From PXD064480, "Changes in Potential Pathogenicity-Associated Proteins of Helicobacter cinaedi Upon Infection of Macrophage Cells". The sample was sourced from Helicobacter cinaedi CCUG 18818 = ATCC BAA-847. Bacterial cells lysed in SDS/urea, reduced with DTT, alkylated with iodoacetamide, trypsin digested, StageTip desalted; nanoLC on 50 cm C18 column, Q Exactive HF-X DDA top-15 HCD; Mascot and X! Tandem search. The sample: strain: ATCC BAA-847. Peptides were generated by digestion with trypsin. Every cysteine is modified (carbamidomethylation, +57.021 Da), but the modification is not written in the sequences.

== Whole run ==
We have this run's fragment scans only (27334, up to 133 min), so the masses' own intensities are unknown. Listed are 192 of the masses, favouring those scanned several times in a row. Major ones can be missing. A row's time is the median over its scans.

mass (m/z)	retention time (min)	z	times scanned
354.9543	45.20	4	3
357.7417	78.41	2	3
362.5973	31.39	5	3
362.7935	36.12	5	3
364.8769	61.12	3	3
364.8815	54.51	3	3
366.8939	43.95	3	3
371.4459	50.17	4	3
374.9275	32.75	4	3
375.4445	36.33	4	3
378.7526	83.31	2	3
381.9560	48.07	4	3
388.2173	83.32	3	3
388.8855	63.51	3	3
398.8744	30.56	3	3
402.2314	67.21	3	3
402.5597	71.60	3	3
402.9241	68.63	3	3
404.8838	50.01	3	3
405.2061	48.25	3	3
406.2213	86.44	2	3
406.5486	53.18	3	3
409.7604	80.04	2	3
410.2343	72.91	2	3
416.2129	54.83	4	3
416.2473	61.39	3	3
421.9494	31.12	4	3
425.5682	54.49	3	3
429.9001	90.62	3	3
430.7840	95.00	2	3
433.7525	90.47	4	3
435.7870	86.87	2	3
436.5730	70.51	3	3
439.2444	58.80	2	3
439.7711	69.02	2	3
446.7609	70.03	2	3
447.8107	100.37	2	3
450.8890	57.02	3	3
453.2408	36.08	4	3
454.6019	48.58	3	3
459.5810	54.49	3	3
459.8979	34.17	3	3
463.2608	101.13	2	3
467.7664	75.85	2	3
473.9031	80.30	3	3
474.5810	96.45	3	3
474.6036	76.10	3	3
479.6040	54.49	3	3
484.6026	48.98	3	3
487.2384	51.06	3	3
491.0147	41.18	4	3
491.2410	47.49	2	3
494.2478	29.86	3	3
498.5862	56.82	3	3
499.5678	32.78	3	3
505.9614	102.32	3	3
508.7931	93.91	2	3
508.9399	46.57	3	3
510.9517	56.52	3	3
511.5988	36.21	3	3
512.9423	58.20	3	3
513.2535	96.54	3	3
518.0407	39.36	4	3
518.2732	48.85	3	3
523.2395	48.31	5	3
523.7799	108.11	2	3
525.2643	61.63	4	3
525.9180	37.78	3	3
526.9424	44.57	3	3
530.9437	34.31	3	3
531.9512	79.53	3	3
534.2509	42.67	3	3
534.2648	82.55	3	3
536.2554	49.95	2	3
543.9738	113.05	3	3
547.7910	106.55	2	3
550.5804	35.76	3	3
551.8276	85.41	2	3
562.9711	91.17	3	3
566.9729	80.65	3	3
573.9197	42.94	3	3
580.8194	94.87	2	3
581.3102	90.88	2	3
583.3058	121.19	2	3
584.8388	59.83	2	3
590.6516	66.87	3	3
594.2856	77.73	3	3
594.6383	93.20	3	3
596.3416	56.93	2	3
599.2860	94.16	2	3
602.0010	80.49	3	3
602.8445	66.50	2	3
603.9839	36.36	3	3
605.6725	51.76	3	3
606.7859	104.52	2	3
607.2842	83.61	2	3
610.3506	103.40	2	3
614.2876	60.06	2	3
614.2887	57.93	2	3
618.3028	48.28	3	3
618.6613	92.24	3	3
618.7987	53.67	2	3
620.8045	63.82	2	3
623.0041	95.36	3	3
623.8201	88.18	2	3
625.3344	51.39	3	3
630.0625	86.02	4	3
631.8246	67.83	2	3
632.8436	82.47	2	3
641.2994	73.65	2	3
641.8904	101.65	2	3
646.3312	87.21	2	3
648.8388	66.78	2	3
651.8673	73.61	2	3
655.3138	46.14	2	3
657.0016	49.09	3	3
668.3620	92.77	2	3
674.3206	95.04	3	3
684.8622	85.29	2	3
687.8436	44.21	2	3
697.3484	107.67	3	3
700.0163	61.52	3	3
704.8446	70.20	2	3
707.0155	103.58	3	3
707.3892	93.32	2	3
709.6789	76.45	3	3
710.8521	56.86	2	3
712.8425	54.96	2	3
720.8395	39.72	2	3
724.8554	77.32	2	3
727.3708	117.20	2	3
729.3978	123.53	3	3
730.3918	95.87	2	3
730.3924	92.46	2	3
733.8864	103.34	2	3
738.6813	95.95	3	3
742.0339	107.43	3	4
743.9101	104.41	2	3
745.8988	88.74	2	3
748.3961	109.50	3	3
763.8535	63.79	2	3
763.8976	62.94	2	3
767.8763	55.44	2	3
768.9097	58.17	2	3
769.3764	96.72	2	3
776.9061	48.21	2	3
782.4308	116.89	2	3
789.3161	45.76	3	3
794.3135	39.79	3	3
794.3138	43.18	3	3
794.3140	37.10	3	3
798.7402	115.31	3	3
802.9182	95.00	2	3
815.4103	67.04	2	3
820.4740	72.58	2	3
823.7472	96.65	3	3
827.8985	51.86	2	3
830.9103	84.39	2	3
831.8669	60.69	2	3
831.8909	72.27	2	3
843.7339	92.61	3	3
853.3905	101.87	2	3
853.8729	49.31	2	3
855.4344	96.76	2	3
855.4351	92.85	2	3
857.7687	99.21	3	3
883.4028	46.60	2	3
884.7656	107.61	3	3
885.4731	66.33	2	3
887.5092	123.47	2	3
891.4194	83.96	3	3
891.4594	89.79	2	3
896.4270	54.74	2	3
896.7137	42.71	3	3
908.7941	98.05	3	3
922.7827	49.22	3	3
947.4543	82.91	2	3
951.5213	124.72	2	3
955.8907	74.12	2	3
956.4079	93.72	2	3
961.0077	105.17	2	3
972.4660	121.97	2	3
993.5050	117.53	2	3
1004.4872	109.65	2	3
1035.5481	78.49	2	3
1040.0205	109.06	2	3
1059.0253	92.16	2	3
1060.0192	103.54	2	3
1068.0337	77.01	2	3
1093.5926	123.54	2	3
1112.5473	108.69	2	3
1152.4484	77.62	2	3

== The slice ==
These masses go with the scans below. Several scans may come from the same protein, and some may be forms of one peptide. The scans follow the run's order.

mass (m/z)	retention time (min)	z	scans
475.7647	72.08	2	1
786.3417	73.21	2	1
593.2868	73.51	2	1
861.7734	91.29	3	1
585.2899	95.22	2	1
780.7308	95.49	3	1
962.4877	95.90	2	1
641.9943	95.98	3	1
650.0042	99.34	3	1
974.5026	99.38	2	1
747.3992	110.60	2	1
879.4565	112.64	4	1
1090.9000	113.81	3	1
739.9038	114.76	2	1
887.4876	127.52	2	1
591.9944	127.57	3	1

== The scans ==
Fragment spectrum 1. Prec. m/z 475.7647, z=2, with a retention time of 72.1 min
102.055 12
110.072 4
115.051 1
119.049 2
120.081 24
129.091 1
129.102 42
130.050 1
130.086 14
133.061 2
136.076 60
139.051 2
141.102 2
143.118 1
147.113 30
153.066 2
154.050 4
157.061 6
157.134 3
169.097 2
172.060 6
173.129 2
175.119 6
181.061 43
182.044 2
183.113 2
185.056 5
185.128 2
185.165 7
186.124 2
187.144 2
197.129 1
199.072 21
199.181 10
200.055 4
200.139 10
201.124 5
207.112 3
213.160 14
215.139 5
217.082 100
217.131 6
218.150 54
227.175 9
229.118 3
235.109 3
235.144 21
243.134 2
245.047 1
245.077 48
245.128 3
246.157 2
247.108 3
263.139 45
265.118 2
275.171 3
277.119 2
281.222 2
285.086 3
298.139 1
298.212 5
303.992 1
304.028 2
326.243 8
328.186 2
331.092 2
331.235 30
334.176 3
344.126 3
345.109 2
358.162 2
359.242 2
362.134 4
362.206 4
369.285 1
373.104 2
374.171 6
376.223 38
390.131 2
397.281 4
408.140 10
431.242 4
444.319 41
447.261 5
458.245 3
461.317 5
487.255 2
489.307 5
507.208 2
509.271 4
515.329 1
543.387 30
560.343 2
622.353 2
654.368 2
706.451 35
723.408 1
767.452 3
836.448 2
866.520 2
Leading candidate: DEYVLIAK (prob. 0.99)
Source protein: Aspartate--tRNA(Asp/Asn) ligase (aspS, A0AAI8MMG7)
What each peak is: 102.055 imm. E | 129.102 y1-H2O | 130.086 y1-NH3 | 136.076 imm. Y | 147.113 y1 | 157.134 internal IA-CO | 185.128 internal IA | 185.165 internal VL-CO | 199.181 internal LI-CO | 200.139 y2-H2O | 201.124 y2-NH3 | 213.160 internal VL | 217.082 a2 | 218.150 y2 | 227.175 internal LI | 235.144 internal YV-CO | 245.077 b2 | 263.139 internal YV | 298.212 internal LIA | 326.243 internal VLI | 331.235 y3 | 376.223 internal YVL | 390.131 b3-H2O | 397.281 internal VLIA | 408.140 b3 | 444.319 y4 | 489.307 internal YVLI | 507.208 b4 | 543.387 y5 | 706.451 y6

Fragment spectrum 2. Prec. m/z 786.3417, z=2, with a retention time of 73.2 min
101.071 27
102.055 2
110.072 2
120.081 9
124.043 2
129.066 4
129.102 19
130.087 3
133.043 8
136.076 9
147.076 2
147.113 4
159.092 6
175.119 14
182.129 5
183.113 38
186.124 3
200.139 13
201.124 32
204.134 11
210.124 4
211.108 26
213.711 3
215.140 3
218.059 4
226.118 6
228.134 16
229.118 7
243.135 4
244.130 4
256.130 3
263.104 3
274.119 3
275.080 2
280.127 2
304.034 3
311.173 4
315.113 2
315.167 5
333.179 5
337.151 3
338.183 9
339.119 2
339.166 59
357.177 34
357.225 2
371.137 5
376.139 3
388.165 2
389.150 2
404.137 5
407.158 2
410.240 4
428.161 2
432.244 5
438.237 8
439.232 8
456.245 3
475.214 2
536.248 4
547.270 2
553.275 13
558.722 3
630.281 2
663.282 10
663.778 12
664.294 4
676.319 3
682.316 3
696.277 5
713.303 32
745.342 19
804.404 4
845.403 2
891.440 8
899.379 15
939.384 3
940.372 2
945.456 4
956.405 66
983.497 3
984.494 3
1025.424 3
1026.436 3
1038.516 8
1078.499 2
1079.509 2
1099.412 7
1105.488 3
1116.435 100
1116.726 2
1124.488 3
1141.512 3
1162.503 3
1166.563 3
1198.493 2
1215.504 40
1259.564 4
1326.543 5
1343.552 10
Leading candidate: EVQVCGWCNTYR (prob. 0.99)
Source protein: Aspartate--tRNA(Asp/Asn) ligase (aspS, A0AAI8MMG7)
What each peak is: 101.071 imm. Q | 102.055 a1 | 133.043 imm. C(cam) | 136.076 imm. Y | 159.092 imm. W | 175.119 y1 | 200.139 internal VQ-CO | 201.124 a2 | 211.108 b2-H2O | 218.059 internal CG | 228.134 internal VQ | 229.118 b2 | 275.080 internal CN | 338.183 y2 | 339.166 b3-H2O | 357.177 b3 | 388.165 internal QVC | 404.137 internal CGW | 438.237 b4-H2O | 439.232 y3 | 456.245 b4 | 536.248 y4-NH3 | 553.275 y4 | 558.722 y8++ | 663.282 y10-H2O++ | 663.778 y10-NH3++ | 696.277 y5-NH3 | 713.303 y5 | 899.379 y6 | 939.384 y7-NH3 | 956.405 y7 | 1099.412 y8-NH3 | 1116.435 y8 | 1215.504 y9 | 1326.543 y10-NH3 | 1343.552 y10

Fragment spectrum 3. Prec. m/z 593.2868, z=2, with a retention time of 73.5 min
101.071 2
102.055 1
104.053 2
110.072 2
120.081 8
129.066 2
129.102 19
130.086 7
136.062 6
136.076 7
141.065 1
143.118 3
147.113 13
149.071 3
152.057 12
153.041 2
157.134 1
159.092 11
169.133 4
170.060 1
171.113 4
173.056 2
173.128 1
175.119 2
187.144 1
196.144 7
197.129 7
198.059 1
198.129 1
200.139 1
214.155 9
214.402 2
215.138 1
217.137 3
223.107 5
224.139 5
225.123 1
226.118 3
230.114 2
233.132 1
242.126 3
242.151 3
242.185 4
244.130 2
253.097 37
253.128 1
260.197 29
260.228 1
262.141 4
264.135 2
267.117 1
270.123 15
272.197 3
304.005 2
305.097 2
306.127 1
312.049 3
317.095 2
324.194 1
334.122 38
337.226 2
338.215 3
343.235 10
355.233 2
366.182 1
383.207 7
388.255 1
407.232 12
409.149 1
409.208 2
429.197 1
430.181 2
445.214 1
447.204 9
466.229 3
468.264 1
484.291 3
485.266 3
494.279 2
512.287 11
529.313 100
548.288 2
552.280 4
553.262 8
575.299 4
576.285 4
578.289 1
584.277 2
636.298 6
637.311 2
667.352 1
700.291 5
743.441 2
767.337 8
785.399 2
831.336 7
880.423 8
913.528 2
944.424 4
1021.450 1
Leading candidate: QLLMM[Oxidation]SGFDK (prob. 0.99)
Source protein: Aspartate--tRNA(Asp/Asn) ligase (aspS, A0AAI8MMG7)
What each peak is: 101.071 a1 | 104.053 imm. M | 120.081 imm. F | 129.102 y1-H2O | 130.086 y1-NH3 | 147.113 y1 | 214.155 a2 | 224.139 b2-H2O | 225.123 b2-NH3 | 242.151 b2 | 244.130 y2-H2O | 262.141 y2 | 337.226 b3-H2O | 355.233 b3 | 409.208 y3 | 466.229 y4 | 468.264 b4-H2O | 553.262 y5 | 584.277 precursor-H2O++ | 636.298 y6-CH4SO | 700.291 y6 | 767.337 y7-CH4SO | 831.336 y7 | 880.423 y8-CH4SO | 944.424 y8 | 1021.450 b9-H2O

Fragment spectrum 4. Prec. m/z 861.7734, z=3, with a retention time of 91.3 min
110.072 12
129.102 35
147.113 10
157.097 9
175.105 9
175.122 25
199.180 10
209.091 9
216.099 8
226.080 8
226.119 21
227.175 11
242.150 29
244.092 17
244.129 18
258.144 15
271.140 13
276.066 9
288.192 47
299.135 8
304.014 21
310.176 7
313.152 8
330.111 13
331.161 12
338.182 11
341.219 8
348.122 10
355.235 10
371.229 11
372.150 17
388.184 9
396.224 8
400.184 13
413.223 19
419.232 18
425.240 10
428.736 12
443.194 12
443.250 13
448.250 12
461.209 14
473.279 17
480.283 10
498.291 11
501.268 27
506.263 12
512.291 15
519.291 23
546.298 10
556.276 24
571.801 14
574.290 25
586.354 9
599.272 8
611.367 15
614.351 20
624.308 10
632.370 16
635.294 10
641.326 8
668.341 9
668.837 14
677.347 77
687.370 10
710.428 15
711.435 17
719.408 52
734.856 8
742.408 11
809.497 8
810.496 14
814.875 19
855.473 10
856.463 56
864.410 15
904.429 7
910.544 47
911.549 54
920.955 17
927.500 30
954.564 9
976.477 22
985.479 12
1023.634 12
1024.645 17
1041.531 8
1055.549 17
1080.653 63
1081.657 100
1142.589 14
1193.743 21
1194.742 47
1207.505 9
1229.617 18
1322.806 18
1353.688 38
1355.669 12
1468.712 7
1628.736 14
Leading candidate: DKSGIIQLVCDPNSQAHSIASSVR via the M+1 peak (prob. 0.99)
Source protein: Aspartate--tRNA(Asp/Asn) ligase (aspS, A0AAI8MMG7)
What each peak is: 110.072 imm. H | 175.122 y1 | 226.119 b2-H2O | 244.129 b2 | 258.144 internal SGI | 299.135 internal PNS | 313.152 b3-H2O | 331.161 b3 | 338.182 internal HSI | 341.219 internal QLV | 355.235 internal IIQ | 371.229 internal SGII | 388.184 b4 | 428.736 y8++ | 448.250 y4 | 501.268 b5 | 519.291 y5 | 571.801 y11++ | 586.354 a6 | 614.351 b6 | 632.370 y6 | 668.341 y13-H2O++ | 668.837 y13-NH3++ | 677.347 y13++ | 719.408 y7 | 734.856 y14++ | 742.408 b7 | 814.875 y15++ | 856.463 y8 | 864.410 y16++ | 920.955 y17++ | 927.500 y9 | 954.564 b9 | 976.477 y18-NH3++ | 1041.531 y19++ | 1055.549 y10 | 1142.589 y11 | 1229.617 b11 | 1353.688 y13 | 1468.712 y14 | 1628.736 y15

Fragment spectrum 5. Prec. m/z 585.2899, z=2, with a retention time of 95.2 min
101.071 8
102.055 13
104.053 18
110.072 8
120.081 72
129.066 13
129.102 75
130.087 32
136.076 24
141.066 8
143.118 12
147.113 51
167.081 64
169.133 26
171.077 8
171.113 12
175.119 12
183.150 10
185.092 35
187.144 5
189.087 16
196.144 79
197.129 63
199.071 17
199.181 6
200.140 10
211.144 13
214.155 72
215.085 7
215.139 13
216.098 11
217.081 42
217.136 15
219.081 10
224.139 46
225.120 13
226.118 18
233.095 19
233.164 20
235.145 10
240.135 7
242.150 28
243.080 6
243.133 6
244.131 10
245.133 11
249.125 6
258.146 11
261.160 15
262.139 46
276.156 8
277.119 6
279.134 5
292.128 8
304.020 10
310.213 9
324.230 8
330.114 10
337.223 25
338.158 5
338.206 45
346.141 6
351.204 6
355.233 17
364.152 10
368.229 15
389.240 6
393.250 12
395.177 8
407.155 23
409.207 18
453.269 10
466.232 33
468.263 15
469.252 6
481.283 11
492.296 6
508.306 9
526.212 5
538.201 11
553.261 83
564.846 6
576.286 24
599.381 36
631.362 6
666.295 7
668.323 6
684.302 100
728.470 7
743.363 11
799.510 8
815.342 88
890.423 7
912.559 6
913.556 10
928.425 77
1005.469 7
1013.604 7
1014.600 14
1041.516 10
Compared with scan 3, this peptide measures about 15.99 Da lighter. Shared peaks include scan 3's b2, b3, y1, y2, y3, y4 and y5. Shifted by that mass: scan 3's y6 to 684.302, y7 to 815.342, y8 to 928.425.
Leading candidate: QLLMMSGFDK (prob. 0.99)
Source protein: Aspartate--tRNA(Asp/Asn) ligase (aspS, A0AAI8MMG7)
What each peak is: 101.071 a1 | 104.053 imm. M | 120.081 imm. F | 129.102 y1-H2O | 130.087 y1-NH3 | 147.113 y1 | 214.155 a2 | 217.136 internal LM-CO | 219.081 internal MS | 224.139 b2-H2O | 225.120 b2-NH3 | 242.150 b2 | 244.131 y2-H2O | 245.133 internal LM | 262.139 y2 | 292.128 internal SGF | 337.223 b3-H2O | 338.206 b3-NH3 | 355.233 b3 | 407.155 internal SGFD | 409.207 y3 | 466.232 y4 | 468.263 b4-H2O | 469.252 b4-NH3 | 553.261 y5 | 576.286 precursor-H2O++ | 666.295 y6-H2O | 684.302 y6 | 743.363 b7-H2O | 815.342 y7 | 890.423 b8-H2O | 928.425 y8 | 1041.516 y9

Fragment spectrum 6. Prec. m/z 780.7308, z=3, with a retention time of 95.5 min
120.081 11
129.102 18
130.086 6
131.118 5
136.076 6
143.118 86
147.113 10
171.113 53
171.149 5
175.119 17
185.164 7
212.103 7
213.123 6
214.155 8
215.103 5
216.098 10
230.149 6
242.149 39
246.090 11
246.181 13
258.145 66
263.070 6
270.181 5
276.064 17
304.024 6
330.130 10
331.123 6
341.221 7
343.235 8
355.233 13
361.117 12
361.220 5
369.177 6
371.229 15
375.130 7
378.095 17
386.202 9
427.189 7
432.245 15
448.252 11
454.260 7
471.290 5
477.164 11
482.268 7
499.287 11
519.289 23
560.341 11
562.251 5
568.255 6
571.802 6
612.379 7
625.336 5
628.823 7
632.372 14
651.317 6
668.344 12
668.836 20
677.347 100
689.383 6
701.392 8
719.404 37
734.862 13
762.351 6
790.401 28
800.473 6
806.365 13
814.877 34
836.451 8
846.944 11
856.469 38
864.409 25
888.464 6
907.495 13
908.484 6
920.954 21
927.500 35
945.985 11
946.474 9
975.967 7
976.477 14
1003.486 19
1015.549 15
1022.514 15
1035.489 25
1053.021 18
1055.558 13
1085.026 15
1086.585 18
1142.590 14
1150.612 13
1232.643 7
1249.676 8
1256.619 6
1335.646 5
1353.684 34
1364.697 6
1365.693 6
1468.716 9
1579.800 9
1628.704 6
Leading candidate: SGIIQLVCDPNSQAHSIASSVR via the M+1 peak (prob. 0.99)
Source protein: Aspartate--tRNA(Asp/Asn) ligase (aspS, A0AAI8MMG7)
What each peak is: 143.118 internal GI-CO | 171.113 internal GI | 175.119 y1 | 212.103 internal PN | 214.155 internal IQ-CO | 216.098 internal SQ | 230.149 a3 | 242.149 internal IQ | 258.145 b3 | 276.064 internal CD | 341.221 internal QLV | 343.235 a4 | 355.233 internal IIQ | 361.220 y3 | 371.229 b4 | 448.252 y4 | 471.290 a5 | 499.287 b5 | 519.289 y5 | 571.802 y11++ | 612.379 b6 | 628.823 y12++ | 632.372 y6 | 668.344 y13-H2O++ | 668.836 y13-NH3++ | 677.347 y13++ | 701.392 y7-H2O | 719.404 y7 | 734.862 y14++ | 806.365 y15-NH3++ | 814.877 y15++ | 856.469 y8 | 864.409 y16++ | 920.954 y17++ | 927.500 y9 | 946.474 b18++ | 975.967 y18-H2O++ | 976.477 y18-NH3++ | 1055.558 y10 | 1142.590 y11 | 1353.684 y13 | 1468.716 y14

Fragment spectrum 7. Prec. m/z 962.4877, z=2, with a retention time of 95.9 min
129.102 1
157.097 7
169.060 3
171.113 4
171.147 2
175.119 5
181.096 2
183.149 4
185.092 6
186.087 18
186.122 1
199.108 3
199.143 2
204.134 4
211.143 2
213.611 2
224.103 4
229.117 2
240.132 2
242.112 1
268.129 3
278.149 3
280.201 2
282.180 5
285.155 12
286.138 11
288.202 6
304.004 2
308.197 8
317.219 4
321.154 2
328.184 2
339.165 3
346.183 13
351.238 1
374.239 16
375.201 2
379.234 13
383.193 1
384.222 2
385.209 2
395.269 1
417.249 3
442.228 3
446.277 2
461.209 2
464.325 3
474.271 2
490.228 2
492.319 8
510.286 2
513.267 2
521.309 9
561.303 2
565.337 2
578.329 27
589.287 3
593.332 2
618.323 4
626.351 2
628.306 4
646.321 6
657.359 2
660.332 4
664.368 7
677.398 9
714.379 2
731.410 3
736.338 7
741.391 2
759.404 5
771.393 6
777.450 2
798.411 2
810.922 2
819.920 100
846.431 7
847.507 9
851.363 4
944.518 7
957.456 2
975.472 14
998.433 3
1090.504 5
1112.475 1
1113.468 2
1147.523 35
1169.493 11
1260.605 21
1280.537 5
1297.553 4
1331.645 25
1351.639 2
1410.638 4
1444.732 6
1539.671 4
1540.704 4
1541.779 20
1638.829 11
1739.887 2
Leading candidate: SPTPPIAIGDESVNEELR (prob. 0.99)
Source protein: Aspartate--tRNA(Asp/Asn) ligase (aspS, A0AAI8MMG7)
What each peak is: 157.097 a2 | 171.113 internal IG | 175.119 y1 | 181.096 internal PT-H2O | 183.149 internal PI-CO | 185.092 b2 | 199.108 internal PT | 211.143 internal PI | 268.129 b3-H2O | 282.180 internal PIA | 286.138 b3 | 288.202 y2 | 308.197 internal PPI | 379.234 internal PPIA | 383.193 b4 | 417.249 y3 | 492.319 internal PPIAI | 565.337 a6 | 593.332 b6 | 660.332 y5 | 664.368 b7 | 741.391 y6-H2O | 759.404 y6 | 771.393 y14++ | 777.450 b8 | 810.922 y15-H2O++ | 819.920 y15++ | 846.431 y7 | 957.456 y8-H2O | 975.472 y8 | 1090.504 y9 | 1147.523 y10 | 1260.605 y11 | 1331.645 y12 | 1444.732 y13 | 1541.779 y14 | 1638.829 y15 | 1739.887 y16

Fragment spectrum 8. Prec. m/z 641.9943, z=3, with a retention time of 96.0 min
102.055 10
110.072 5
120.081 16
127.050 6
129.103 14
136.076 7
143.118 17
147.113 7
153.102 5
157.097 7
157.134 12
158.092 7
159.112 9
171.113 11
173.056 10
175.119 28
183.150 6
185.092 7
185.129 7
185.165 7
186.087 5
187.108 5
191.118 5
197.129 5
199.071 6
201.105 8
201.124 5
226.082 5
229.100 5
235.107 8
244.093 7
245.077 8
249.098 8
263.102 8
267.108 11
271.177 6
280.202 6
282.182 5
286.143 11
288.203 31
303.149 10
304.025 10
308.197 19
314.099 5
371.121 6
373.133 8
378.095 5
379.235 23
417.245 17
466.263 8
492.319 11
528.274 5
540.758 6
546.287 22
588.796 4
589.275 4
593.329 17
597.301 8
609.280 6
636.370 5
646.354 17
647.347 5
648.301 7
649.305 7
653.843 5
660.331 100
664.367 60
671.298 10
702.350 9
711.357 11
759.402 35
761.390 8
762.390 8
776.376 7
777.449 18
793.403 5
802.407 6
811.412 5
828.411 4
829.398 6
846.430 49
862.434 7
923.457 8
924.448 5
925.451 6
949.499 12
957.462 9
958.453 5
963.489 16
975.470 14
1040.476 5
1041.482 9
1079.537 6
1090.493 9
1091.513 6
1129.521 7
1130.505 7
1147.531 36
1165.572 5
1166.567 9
Same neutral mass as scan 7, in a different charge state and at about the same time. Recurring here: that scan's y2, y3, y5, y6, y7, y8, y9 and y10.
Leading candidate: SPTPPIAIGDESVNEELR (prob. 0.99)
Source protein: Aspartate--tRNA(Asp/Asn) ligase (aspS, A0AAI8MMG7)
What each peak is: 102.055 imm. E | 143.118 internal IG-CO | 157.097 a2 | 157.134 internal IA-CO | 158.092 y1-NH3 | 159.112 internal SV-CO | 171.113 internal IG | 173.056 internal GD | 175.119 y1 | 185.092 b2 | 185.129 internal IA | 187.108 internal SV | 226.082 internal NE-H2O | 244.093 internal NE | 245.077 internal DE | 271.177 y2-NH3 | 282.182 internal PIA | 286.143 b3 | 288.203 y2 | 308.197 internal PPI | 373.133 internal NEE | 379.235 internal PPIA | 417.245 y3 | 492.319 internal PPIAI | 528.274 y4-H2O | 546.287 y4 | 593.329 b6 | 636.370 a7 | 646.354 b7-H2O | 660.331 y5 | 664.367 b7 | 759.402 y6 | 762.390 y14-H2O++ | 777.449 b8 | 811.412 y15-NH3++ | 829.398 y7-NH3 | 846.430 y7 | 949.499 b10 | 957.462 y8-H2O | 958.453 y8-NH3 | 975.470 y8 | 1090.493 y9 | 1129.521 y10-H2O | 1130.505 y10-NH3 | 1147.531 y10 | 1165.572 b12

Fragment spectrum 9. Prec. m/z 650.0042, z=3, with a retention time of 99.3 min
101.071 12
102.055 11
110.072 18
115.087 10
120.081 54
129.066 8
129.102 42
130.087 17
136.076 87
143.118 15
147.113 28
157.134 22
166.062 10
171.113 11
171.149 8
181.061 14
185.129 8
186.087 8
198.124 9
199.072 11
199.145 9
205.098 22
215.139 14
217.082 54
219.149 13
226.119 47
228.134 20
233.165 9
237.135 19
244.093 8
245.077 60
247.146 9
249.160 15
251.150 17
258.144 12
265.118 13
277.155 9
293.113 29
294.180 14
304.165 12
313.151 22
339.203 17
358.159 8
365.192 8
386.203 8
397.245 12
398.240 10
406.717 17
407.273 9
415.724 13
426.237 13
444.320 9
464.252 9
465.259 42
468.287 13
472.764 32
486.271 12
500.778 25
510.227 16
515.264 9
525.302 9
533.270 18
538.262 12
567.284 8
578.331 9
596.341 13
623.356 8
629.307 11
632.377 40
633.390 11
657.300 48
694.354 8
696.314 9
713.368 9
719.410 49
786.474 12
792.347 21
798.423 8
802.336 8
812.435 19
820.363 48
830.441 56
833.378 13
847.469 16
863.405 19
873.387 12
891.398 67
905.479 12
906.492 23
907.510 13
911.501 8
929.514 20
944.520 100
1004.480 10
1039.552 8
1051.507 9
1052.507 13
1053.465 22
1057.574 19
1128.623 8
Leading candidate: VHSGEFYALPQSPQLFK (prob. 0.99)
Source protein: Aspartate--tRNA(Asp/Asn) ligase (aspS, A0AAI8MMG7)
What each peak is: 101.071 imm. Q | 102.055 imm. E | 110.072 imm. H | 120.081 imm. F | 129.102 y1-H2O | 130.087 y1-NH3 | 136.076 imm. Y | 147.113 y1 | 157.134 internal AL-CO | 185.129 internal AL | 198.124 internal PQ-CO | 226.119 internal PQ | 237.135 b2 | 277.155 y2-NH3 | 294.180 y2 | 313.151 internal PQS | 339.203 internal LPQ | 415.724 y7-NH3++ | 426.237 internal LPQS | 464.252 y8-NH3++ | 472.764 y8++ | 486.271 internal PQLF | 510.227 b5 | 538.262 internal PQSPQ | 629.307 a6 | 632.377 y5 | 657.300 b6 | 719.410 y6 | 820.363 b7 | 830.441 y7-NH3 | 847.469 y7 | 863.405 a8 | 873.387 b8-H2O | 891.398 b8 | 944.520 y8 | 1004.480 b9

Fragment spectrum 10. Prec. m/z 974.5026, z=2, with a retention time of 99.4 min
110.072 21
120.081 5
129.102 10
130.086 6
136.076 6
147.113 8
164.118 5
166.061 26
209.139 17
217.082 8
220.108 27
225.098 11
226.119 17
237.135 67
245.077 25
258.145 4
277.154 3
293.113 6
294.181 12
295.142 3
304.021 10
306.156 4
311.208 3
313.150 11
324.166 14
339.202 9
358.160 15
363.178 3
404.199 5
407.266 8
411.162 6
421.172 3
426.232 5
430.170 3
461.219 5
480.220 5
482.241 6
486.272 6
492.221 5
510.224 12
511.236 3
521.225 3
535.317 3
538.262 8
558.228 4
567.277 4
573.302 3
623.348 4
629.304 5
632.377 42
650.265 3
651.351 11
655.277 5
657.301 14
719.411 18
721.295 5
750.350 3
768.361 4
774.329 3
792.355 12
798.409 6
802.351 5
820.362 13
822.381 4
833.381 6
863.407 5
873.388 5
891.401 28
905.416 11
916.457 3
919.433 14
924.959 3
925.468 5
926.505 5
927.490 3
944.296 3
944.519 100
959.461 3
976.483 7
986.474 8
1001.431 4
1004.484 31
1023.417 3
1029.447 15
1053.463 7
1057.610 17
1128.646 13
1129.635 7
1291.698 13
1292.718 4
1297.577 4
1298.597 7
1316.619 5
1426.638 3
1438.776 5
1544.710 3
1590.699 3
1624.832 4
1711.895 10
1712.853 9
The same neutral mass as scan 9, in a different charge state and at about the same time. Shared peaks include that scan's b7, b8, b9, y1, y2, y5, y6 and y8.
Leading candidate: VHSGEFYALPQSPQLFK (prob. 0.99)
Source protein: Aspartate--tRNA(Asp/Asn) ligase (aspS, A0AAI8MMG7)
What each peak is: 110.072 imm. H | 120.081 imm. F | 129.102 y1-H2O | 130.086 y1-NH3 | 136.076 imm. Y | 147.113 y1 | 209.139 a2 | 225.098 internal HS | 226.119 internal PQ | 237.135 b2 | 277.154 y2-NH3 | 294.181 y2 | 295.142 internal PQS-H2O | 306.156 b3-H2O | 313.150 internal PQS | 324.166 b3 | 339.202 internal LPQ | 363.178 b4-H2O | 407.266 y3 | 411.162 internal HSGE | 421.172 internal SGEF | 426.232 internal LPQS | 486.272 internal PQLF | 492.221 b5-H2O | 510.224 b5 | 535.317 y4 | 538.262 internal PQSPQ | 629.304 a6 | 632.377 y5 | 657.301 b6 | 719.411 y6 | 802.351 b7-H2O | 820.362 b7 | 863.407 a8 | 873.388 b8-H2O | 891.401 b8 | 916.457 y16-NH3++ | 924.959 y16++ | 925.468 y16++ 13C | 926.505 y8-H2O | 927.490 y8-NH3 | 944.519 y8 | 976.483 a9 | 986.474 b9-H2O | 1004.484 b9 | 1057.610 y9 | 1128.646 y10 | 1291.698 y11 | 1298.597 b12-H2O | 1316.619 b12 | 1438.776 y12 | 1624.832 y14 | 1711.895 y15

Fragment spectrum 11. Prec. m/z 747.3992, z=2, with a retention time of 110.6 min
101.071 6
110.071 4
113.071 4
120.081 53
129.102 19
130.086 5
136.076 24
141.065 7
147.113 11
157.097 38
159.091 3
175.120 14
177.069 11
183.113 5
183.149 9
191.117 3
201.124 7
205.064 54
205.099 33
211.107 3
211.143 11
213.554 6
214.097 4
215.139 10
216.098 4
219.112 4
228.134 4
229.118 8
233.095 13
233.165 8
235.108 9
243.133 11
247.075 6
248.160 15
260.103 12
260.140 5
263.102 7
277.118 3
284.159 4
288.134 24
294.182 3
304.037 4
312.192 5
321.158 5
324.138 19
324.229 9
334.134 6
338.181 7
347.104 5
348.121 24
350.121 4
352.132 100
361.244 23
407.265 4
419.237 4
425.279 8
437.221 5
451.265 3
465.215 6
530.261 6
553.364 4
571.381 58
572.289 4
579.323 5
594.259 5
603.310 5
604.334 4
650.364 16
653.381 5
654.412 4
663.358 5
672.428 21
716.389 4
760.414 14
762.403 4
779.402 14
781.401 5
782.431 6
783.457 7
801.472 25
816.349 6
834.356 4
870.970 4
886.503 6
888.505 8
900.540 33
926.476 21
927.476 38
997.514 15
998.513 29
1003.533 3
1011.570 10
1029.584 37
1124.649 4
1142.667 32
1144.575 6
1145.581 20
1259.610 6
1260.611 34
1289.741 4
Leading candidate: M[Oxidation]GFLEVETPILTK (prob. 0.99)
Source protein: Aspartate--tRNA(Asp/Asn) ligase (aspS, A0AAI8MMG7)
What each peak is: 120.081 imm. F | 129.102 y1-H2O | 130.086 y1-NH3 | 141.065 b2-CH4SO | 147.113 y1 | 177.069 a2 | 183.149 internal PI-CO | 201.124 internal EV-CO | 205.064 b2 | 211.107 internal EV-H2O | 211.143 internal PI | 215.139 internal LT | 229.118 internal EV | 243.133 internal LE | 248.160 y2 | 288.134 b3-CH4SO | 294.182 internal TPI-H2O | 312.192 internal TPI | 324.138 a3 | 324.229 internal PIL | 352.132 b3 | 361.244 y3 | 425.279 internal TPIL | 437.221 a4 | 465.215 b4 | 530.261 b5-CH4SO | 571.381 y5 | 594.259 b5 | 654.412 y6-H2O | 672.428 y6 | 783.457 y7-H2O | 801.472 y7 | 900.540 y8 | 1011.570 y9-H2O | 1029.584 y9 | 1124.649 y10-H2O | 1142.667 y10 | 1289.741 y11

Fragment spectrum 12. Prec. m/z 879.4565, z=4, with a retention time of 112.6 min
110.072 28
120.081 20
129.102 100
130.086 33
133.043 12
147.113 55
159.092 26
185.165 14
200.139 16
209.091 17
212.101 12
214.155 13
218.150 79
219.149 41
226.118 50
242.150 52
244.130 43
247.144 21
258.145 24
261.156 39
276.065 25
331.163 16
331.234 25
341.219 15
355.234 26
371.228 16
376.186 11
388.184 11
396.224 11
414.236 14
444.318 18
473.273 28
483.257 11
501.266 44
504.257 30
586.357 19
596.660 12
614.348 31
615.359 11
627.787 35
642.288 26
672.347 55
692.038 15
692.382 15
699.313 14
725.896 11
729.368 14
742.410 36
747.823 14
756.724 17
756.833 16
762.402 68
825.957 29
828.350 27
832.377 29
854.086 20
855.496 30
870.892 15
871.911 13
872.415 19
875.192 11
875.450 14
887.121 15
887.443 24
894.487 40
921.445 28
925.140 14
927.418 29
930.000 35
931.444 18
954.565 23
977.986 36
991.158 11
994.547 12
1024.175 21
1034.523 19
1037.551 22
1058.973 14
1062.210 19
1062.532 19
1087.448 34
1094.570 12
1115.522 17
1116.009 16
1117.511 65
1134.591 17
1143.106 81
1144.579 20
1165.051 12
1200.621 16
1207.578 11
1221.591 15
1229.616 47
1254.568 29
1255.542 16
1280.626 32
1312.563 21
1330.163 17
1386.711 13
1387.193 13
Leading candidate: DKSGIIQLVCDPNSQAHSIASSVRDEYVLIAK via the M+1 peak (prob. 0.99)
Source protein: Aspartate--tRNA(Asp/Asn) ligase (aspS, A0AAI8MMG7)
What each peak is: 110.072 imm. H | 129.102 y1-H2O | 130.086 y1-NH3 | 133.043 imm. C(cam) | 147.113 y1 | 200.139 y2-H2O | 214.155 internal IQ-CO | 218.150 y2 | 226.118 b2-H2O | 242.150 internal IQ | 244.130 b2 | 258.145 internal SGI | 276.065 internal CD | 331.163 b3 | 331.234 y3 | 341.219 internal QLV | 355.234 internal IIQ | 371.228 internal SGII | 388.184 b4 | 444.318 y4 | 473.273 a5 | 483.257 b5-H2O | 501.266 b5 | 586.357 a6 | 596.660 y16+++ | 614.348 b6 | 692.038 y19+++ | 725.896 y13++ | 742.410 b7 | 762.402 y21+++ | 825.957 y15++ | 854.086 y23+++ | 855.496 b8 | 887.121 y24+++ | 894.487 y16++ | 930.000 y17++ | 954.565 b9 | 991.158 b27+++ | 1024.175 b28+++ | 1037.551 y19++ | 1094.570 y20++ | 1134.591 y21-NH3++ | 1143.106 y21++ | 1200.621 y22++ | 1229.616 b11 | 1280.626 y23++ | 1330.163 y24++ | 1386.711 y25++

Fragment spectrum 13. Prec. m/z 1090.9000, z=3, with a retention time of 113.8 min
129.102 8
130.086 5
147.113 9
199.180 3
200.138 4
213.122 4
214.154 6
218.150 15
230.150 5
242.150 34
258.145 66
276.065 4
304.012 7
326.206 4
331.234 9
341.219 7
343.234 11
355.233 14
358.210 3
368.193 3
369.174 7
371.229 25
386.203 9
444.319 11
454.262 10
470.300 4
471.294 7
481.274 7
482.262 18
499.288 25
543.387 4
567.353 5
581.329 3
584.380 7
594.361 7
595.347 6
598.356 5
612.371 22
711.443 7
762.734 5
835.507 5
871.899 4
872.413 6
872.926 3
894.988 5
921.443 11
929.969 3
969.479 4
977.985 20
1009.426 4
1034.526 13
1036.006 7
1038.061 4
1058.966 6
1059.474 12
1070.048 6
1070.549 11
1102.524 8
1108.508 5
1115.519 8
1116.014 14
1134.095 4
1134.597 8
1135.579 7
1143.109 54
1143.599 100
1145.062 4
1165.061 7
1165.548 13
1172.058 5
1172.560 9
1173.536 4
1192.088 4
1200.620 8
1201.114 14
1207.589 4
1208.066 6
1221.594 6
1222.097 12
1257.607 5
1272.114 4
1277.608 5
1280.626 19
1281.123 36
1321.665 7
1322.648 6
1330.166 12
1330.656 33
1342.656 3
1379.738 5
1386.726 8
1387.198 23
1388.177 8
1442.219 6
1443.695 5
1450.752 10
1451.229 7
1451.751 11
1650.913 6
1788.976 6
Compared with scan 1, this peptide measures about 2320.16 Da heavier. Shared peaks include that scan's y1, y2, y3, y4 and y5.
Leading candidate: SGIIQLVCDPNSQAHSIASSVRDEYVLIAK (prob. 0.99)
Source protein: Aspartate--tRNA(Asp/Asn) ligase (aspS, A0AAI8MMG7)
What each peak is: 129.102 y1-H2O | 130.086 y1-NH3 | 147.113 y1 | 200.138 y2-H2O | 218.150 y2 | 230.150 a3 | 258.145 b3 | 331.234 y3 | 341.219 internal QLV | 343.234 a4 | 355.233 internal IIQ | 371.229 b4 | 444.319 y4 | 471.294 a5 | 481.274 b5-H2O | 482.262 b5-NH3 | 499.288 b5 | 543.387 y5 | 584.380 a6 | 594.361 b6-H2O | 595.347 b6-NH3 | 612.371 b6 | 711.443 b7 | 969.479 b9-NH3 | 1134.095 y21-H2O++ | 1134.597 y21-NH3++ | 1143.109 y21++ | 1192.088 y22-NH3++ | 1200.620 y22++ | 1201.114 y22++ 13C | 1272.114 y23-NH3++ | 1280.626 y23++ | 1281.123 y23++ 13C | 1321.665 y24-NH3++ | 1330.166 y24++ | 1379.738 y12 | 1386.726 y25++ | 1442.219 y26-NH3++ | 1450.752 y26++ | 1650.913 y15

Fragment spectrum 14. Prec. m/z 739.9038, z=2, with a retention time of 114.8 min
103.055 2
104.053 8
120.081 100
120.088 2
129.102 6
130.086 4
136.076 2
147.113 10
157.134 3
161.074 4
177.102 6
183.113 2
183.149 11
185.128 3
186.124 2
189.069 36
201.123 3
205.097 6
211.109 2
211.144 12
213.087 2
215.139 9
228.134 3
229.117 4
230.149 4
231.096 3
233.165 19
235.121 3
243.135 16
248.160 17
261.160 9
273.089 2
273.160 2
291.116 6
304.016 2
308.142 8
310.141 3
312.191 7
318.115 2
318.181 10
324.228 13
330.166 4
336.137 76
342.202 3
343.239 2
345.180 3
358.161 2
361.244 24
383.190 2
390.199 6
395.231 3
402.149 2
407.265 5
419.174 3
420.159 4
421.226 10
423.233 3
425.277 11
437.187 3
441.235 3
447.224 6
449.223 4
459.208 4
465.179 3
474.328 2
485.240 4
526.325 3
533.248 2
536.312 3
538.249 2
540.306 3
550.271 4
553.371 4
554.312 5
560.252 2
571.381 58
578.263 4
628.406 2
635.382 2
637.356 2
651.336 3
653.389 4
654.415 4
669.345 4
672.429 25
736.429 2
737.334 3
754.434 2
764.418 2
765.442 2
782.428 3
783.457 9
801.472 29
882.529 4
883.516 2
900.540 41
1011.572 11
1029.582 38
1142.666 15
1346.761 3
Leading candidate: MGFLEVETPILTK via the M+1 peak (prob. 0.99)
Source protein: Aspartate--tRNA(Asp/Asn) ligase (aspS, A0AAI8MMG7)
What each peak is: 104.053 imm. M | 120.081 imm. F | 129.102 y1-H2O | 130.086 y1-NH3 | 147.113 y1 | 161.074 a2 | 177.102 internal GF-CO | 183.149 internal PI-CO | 189.069 b2 | 201.123 internal EV-CO | 205.097 internal GF | 211.109 internal EV-H2O | 211.144 internal PI | 213.087 internal ET-H2O | 215.139 internal LT | 229.117 internal EV | 230.149 y2-H2O | 231.096 internal ET | 233.165 internal FL-CO | 243.135 internal LE | 248.160 y2 | 261.160 internal FL | 308.142 a3 | 312.191 internal TPI | 318.181 internal GFL | 324.228 internal PIL | 330.166 internal VET | 336.137 b3 | 342.202 internal LEV | 358.161 internal EVE | 361.244 y3 | 421.226 a4 | 425.277 internal TPIL | 441.235 internal ETPI | 447.224 internal GFLE | 449.223 b4 | 459.208 internal EVET | 474.328 y4 | 550.271 a5 | 553.371 y5-H2O | 560.252 b5-H2O | 571.381 y5 | 578.263 b5 | 654.415 y6-H2O | 672.429 y6 | 783.457 y7-H2O | 801.472 y7 | 882.529 y8-H2O | 883.516 y8-NH3 | 900.540 y8 | 1011.572 y9-H2O | 1029.582 y9 | 1142.666 y10 | 1346.761 y12

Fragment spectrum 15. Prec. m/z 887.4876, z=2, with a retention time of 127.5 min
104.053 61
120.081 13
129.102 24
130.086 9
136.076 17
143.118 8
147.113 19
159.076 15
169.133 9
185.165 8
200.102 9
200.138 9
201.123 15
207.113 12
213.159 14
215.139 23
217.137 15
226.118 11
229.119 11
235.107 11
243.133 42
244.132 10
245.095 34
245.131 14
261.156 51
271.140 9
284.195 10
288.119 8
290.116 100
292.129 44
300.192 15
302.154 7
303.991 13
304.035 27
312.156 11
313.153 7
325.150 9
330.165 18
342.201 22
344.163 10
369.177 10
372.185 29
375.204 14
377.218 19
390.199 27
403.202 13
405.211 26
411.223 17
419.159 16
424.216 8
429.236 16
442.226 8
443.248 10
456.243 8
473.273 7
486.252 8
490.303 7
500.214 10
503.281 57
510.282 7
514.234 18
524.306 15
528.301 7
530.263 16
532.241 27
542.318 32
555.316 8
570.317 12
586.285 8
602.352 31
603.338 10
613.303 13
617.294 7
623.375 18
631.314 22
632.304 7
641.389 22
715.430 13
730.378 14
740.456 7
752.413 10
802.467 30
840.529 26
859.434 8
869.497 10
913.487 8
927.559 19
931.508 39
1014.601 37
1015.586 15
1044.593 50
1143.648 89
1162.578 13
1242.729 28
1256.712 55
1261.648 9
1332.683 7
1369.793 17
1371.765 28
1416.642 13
Leading candidate: TGMIEVVLESLVIENK (prob. 0.99)
Source protein: Aspartate--tRNA(Asp/Asn) ligase (aspS, A0AAI8MMG7)
What each peak is: 104.053 imm. M | 129.102 y1-H2O | 130.086 y1-NH3 | 147.113 y1 | 159.076 b2 | 185.165 internal VL-CO | 201.123 internal SL | 213.159 internal VL | 215.139 internal IE-CO | 217.137 internal MI-CO | 229.119 internal EV | 243.133 internal IE | 244.132 y2-NH3 | 245.131 internal MI | 261.156 y2 | 290.116 b3 | 300.192 internal SLV | 302.154 internal GMI | 312.156 internal LES-H2O | 330.165 internal LES | 342.201 internal IEV | 372.185 y3-H2O | 375.204 a4 | 390.199 y3 | 403.202 b4 | 429.236 internal VLES | 443.248 internal LESL | 456.243 internal VIEN | 486.252 y4-NH3 | 503.281 y4 | 514.234 b5-H2O | 532.241 b5 | 602.352 y5 | 613.303 b6-H2O | 631.314 b6 | 715.430 y6 | 730.378 b7 | 802.467 y7 | 913.487 y8-H2O | 931.508 y8 | 1044.593 y9 | 1143.648 y10 | 1242.729 y11 | 1371.765 y12
Probably co-isolated: AYGLILESSPLAGLLTR, 2+, precursor 887.51. Ions: 235.107 b2 | 292.129 b3 | 405.211 b4 | 840.529 y8 | 927.559 y9 | 1256.712 y12

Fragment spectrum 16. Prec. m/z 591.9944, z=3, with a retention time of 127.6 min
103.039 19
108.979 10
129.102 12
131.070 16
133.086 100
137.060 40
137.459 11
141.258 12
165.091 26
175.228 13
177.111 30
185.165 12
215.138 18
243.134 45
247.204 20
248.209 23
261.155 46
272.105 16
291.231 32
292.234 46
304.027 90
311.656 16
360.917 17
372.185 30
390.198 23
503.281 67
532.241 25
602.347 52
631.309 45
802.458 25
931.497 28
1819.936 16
The same neutral mass as scan 15, in a different charge state and at about the same time. Shared peaks include scan 15's b5, b6, y2, y3, y4, y5, y7 and y8.
Leading candidate: TGMIEVVLESLVIENK (prob. 0.99)
Source protein: Aspartate--tRNA(Asp/Asn) ligase (aspS, A0AAI8MMG7)
What each peak is: 129.102 y1-H2O | 261.155 y2 | 272.105 b3-H2O | 372.185 y3-H2O | 390.198 y3 | 503.281 y4 | 532.241 b5 | 602.347 y5 | 631.309 b6 | 802.458 y7 | 931.497 y8

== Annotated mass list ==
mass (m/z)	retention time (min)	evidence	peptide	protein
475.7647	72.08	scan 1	DEYVLIAK	aspS
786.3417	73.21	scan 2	EVQVCGWCNTYR	aspS
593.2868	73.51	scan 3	QLLMM[Oxidation]SGFDK	aspS
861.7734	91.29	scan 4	DKSGIIQLVCDPNSQAHSIASSVR via the M+1 peak	aspS
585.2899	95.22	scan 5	QLLMMSGFDK	aspS
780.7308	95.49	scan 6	SGIIQLVCDPNSQAHSIASSVR via the M+1 peak	aspS
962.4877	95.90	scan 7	SPTPPIAIGDESVNEELR	aspS
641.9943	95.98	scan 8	SPTPPIAIGDESVNEELR	aspS
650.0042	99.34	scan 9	VHSGEFYALPQSPQLFK	aspS
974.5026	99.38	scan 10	VHSGEFYALPQSPQLFK	aspS
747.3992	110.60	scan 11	M[Oxidation]GFLEVETPILTK	aspS
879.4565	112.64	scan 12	DKSGIIQLVCDPNSQAHSIASSVRDEYVLIAK via the M+1 peak	aspS
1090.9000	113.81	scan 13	SGIIQLVCDPNSQAHSIASSVRDEYVLIAK	aspS
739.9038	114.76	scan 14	MGFLEVETPILTK via the M+1 peak	aspS
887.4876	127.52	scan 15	TGMIEVVLESLVIENK	aspS
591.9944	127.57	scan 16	TGMIEVVLESLVIENK	aspS

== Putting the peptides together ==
- Scans 1, 2, 3, 4, 5, 6, 7, 8, 9, 10, 11, 12, 13, 14, 15 and 16: 11 peptides of Aspartate--tRNA(Asp/Asn) ligase (aspS, A0AAI8MMG7). These scans cover residues 18-29, 41-72, 89-122, 156-168 and 183-209 of its 579 residues.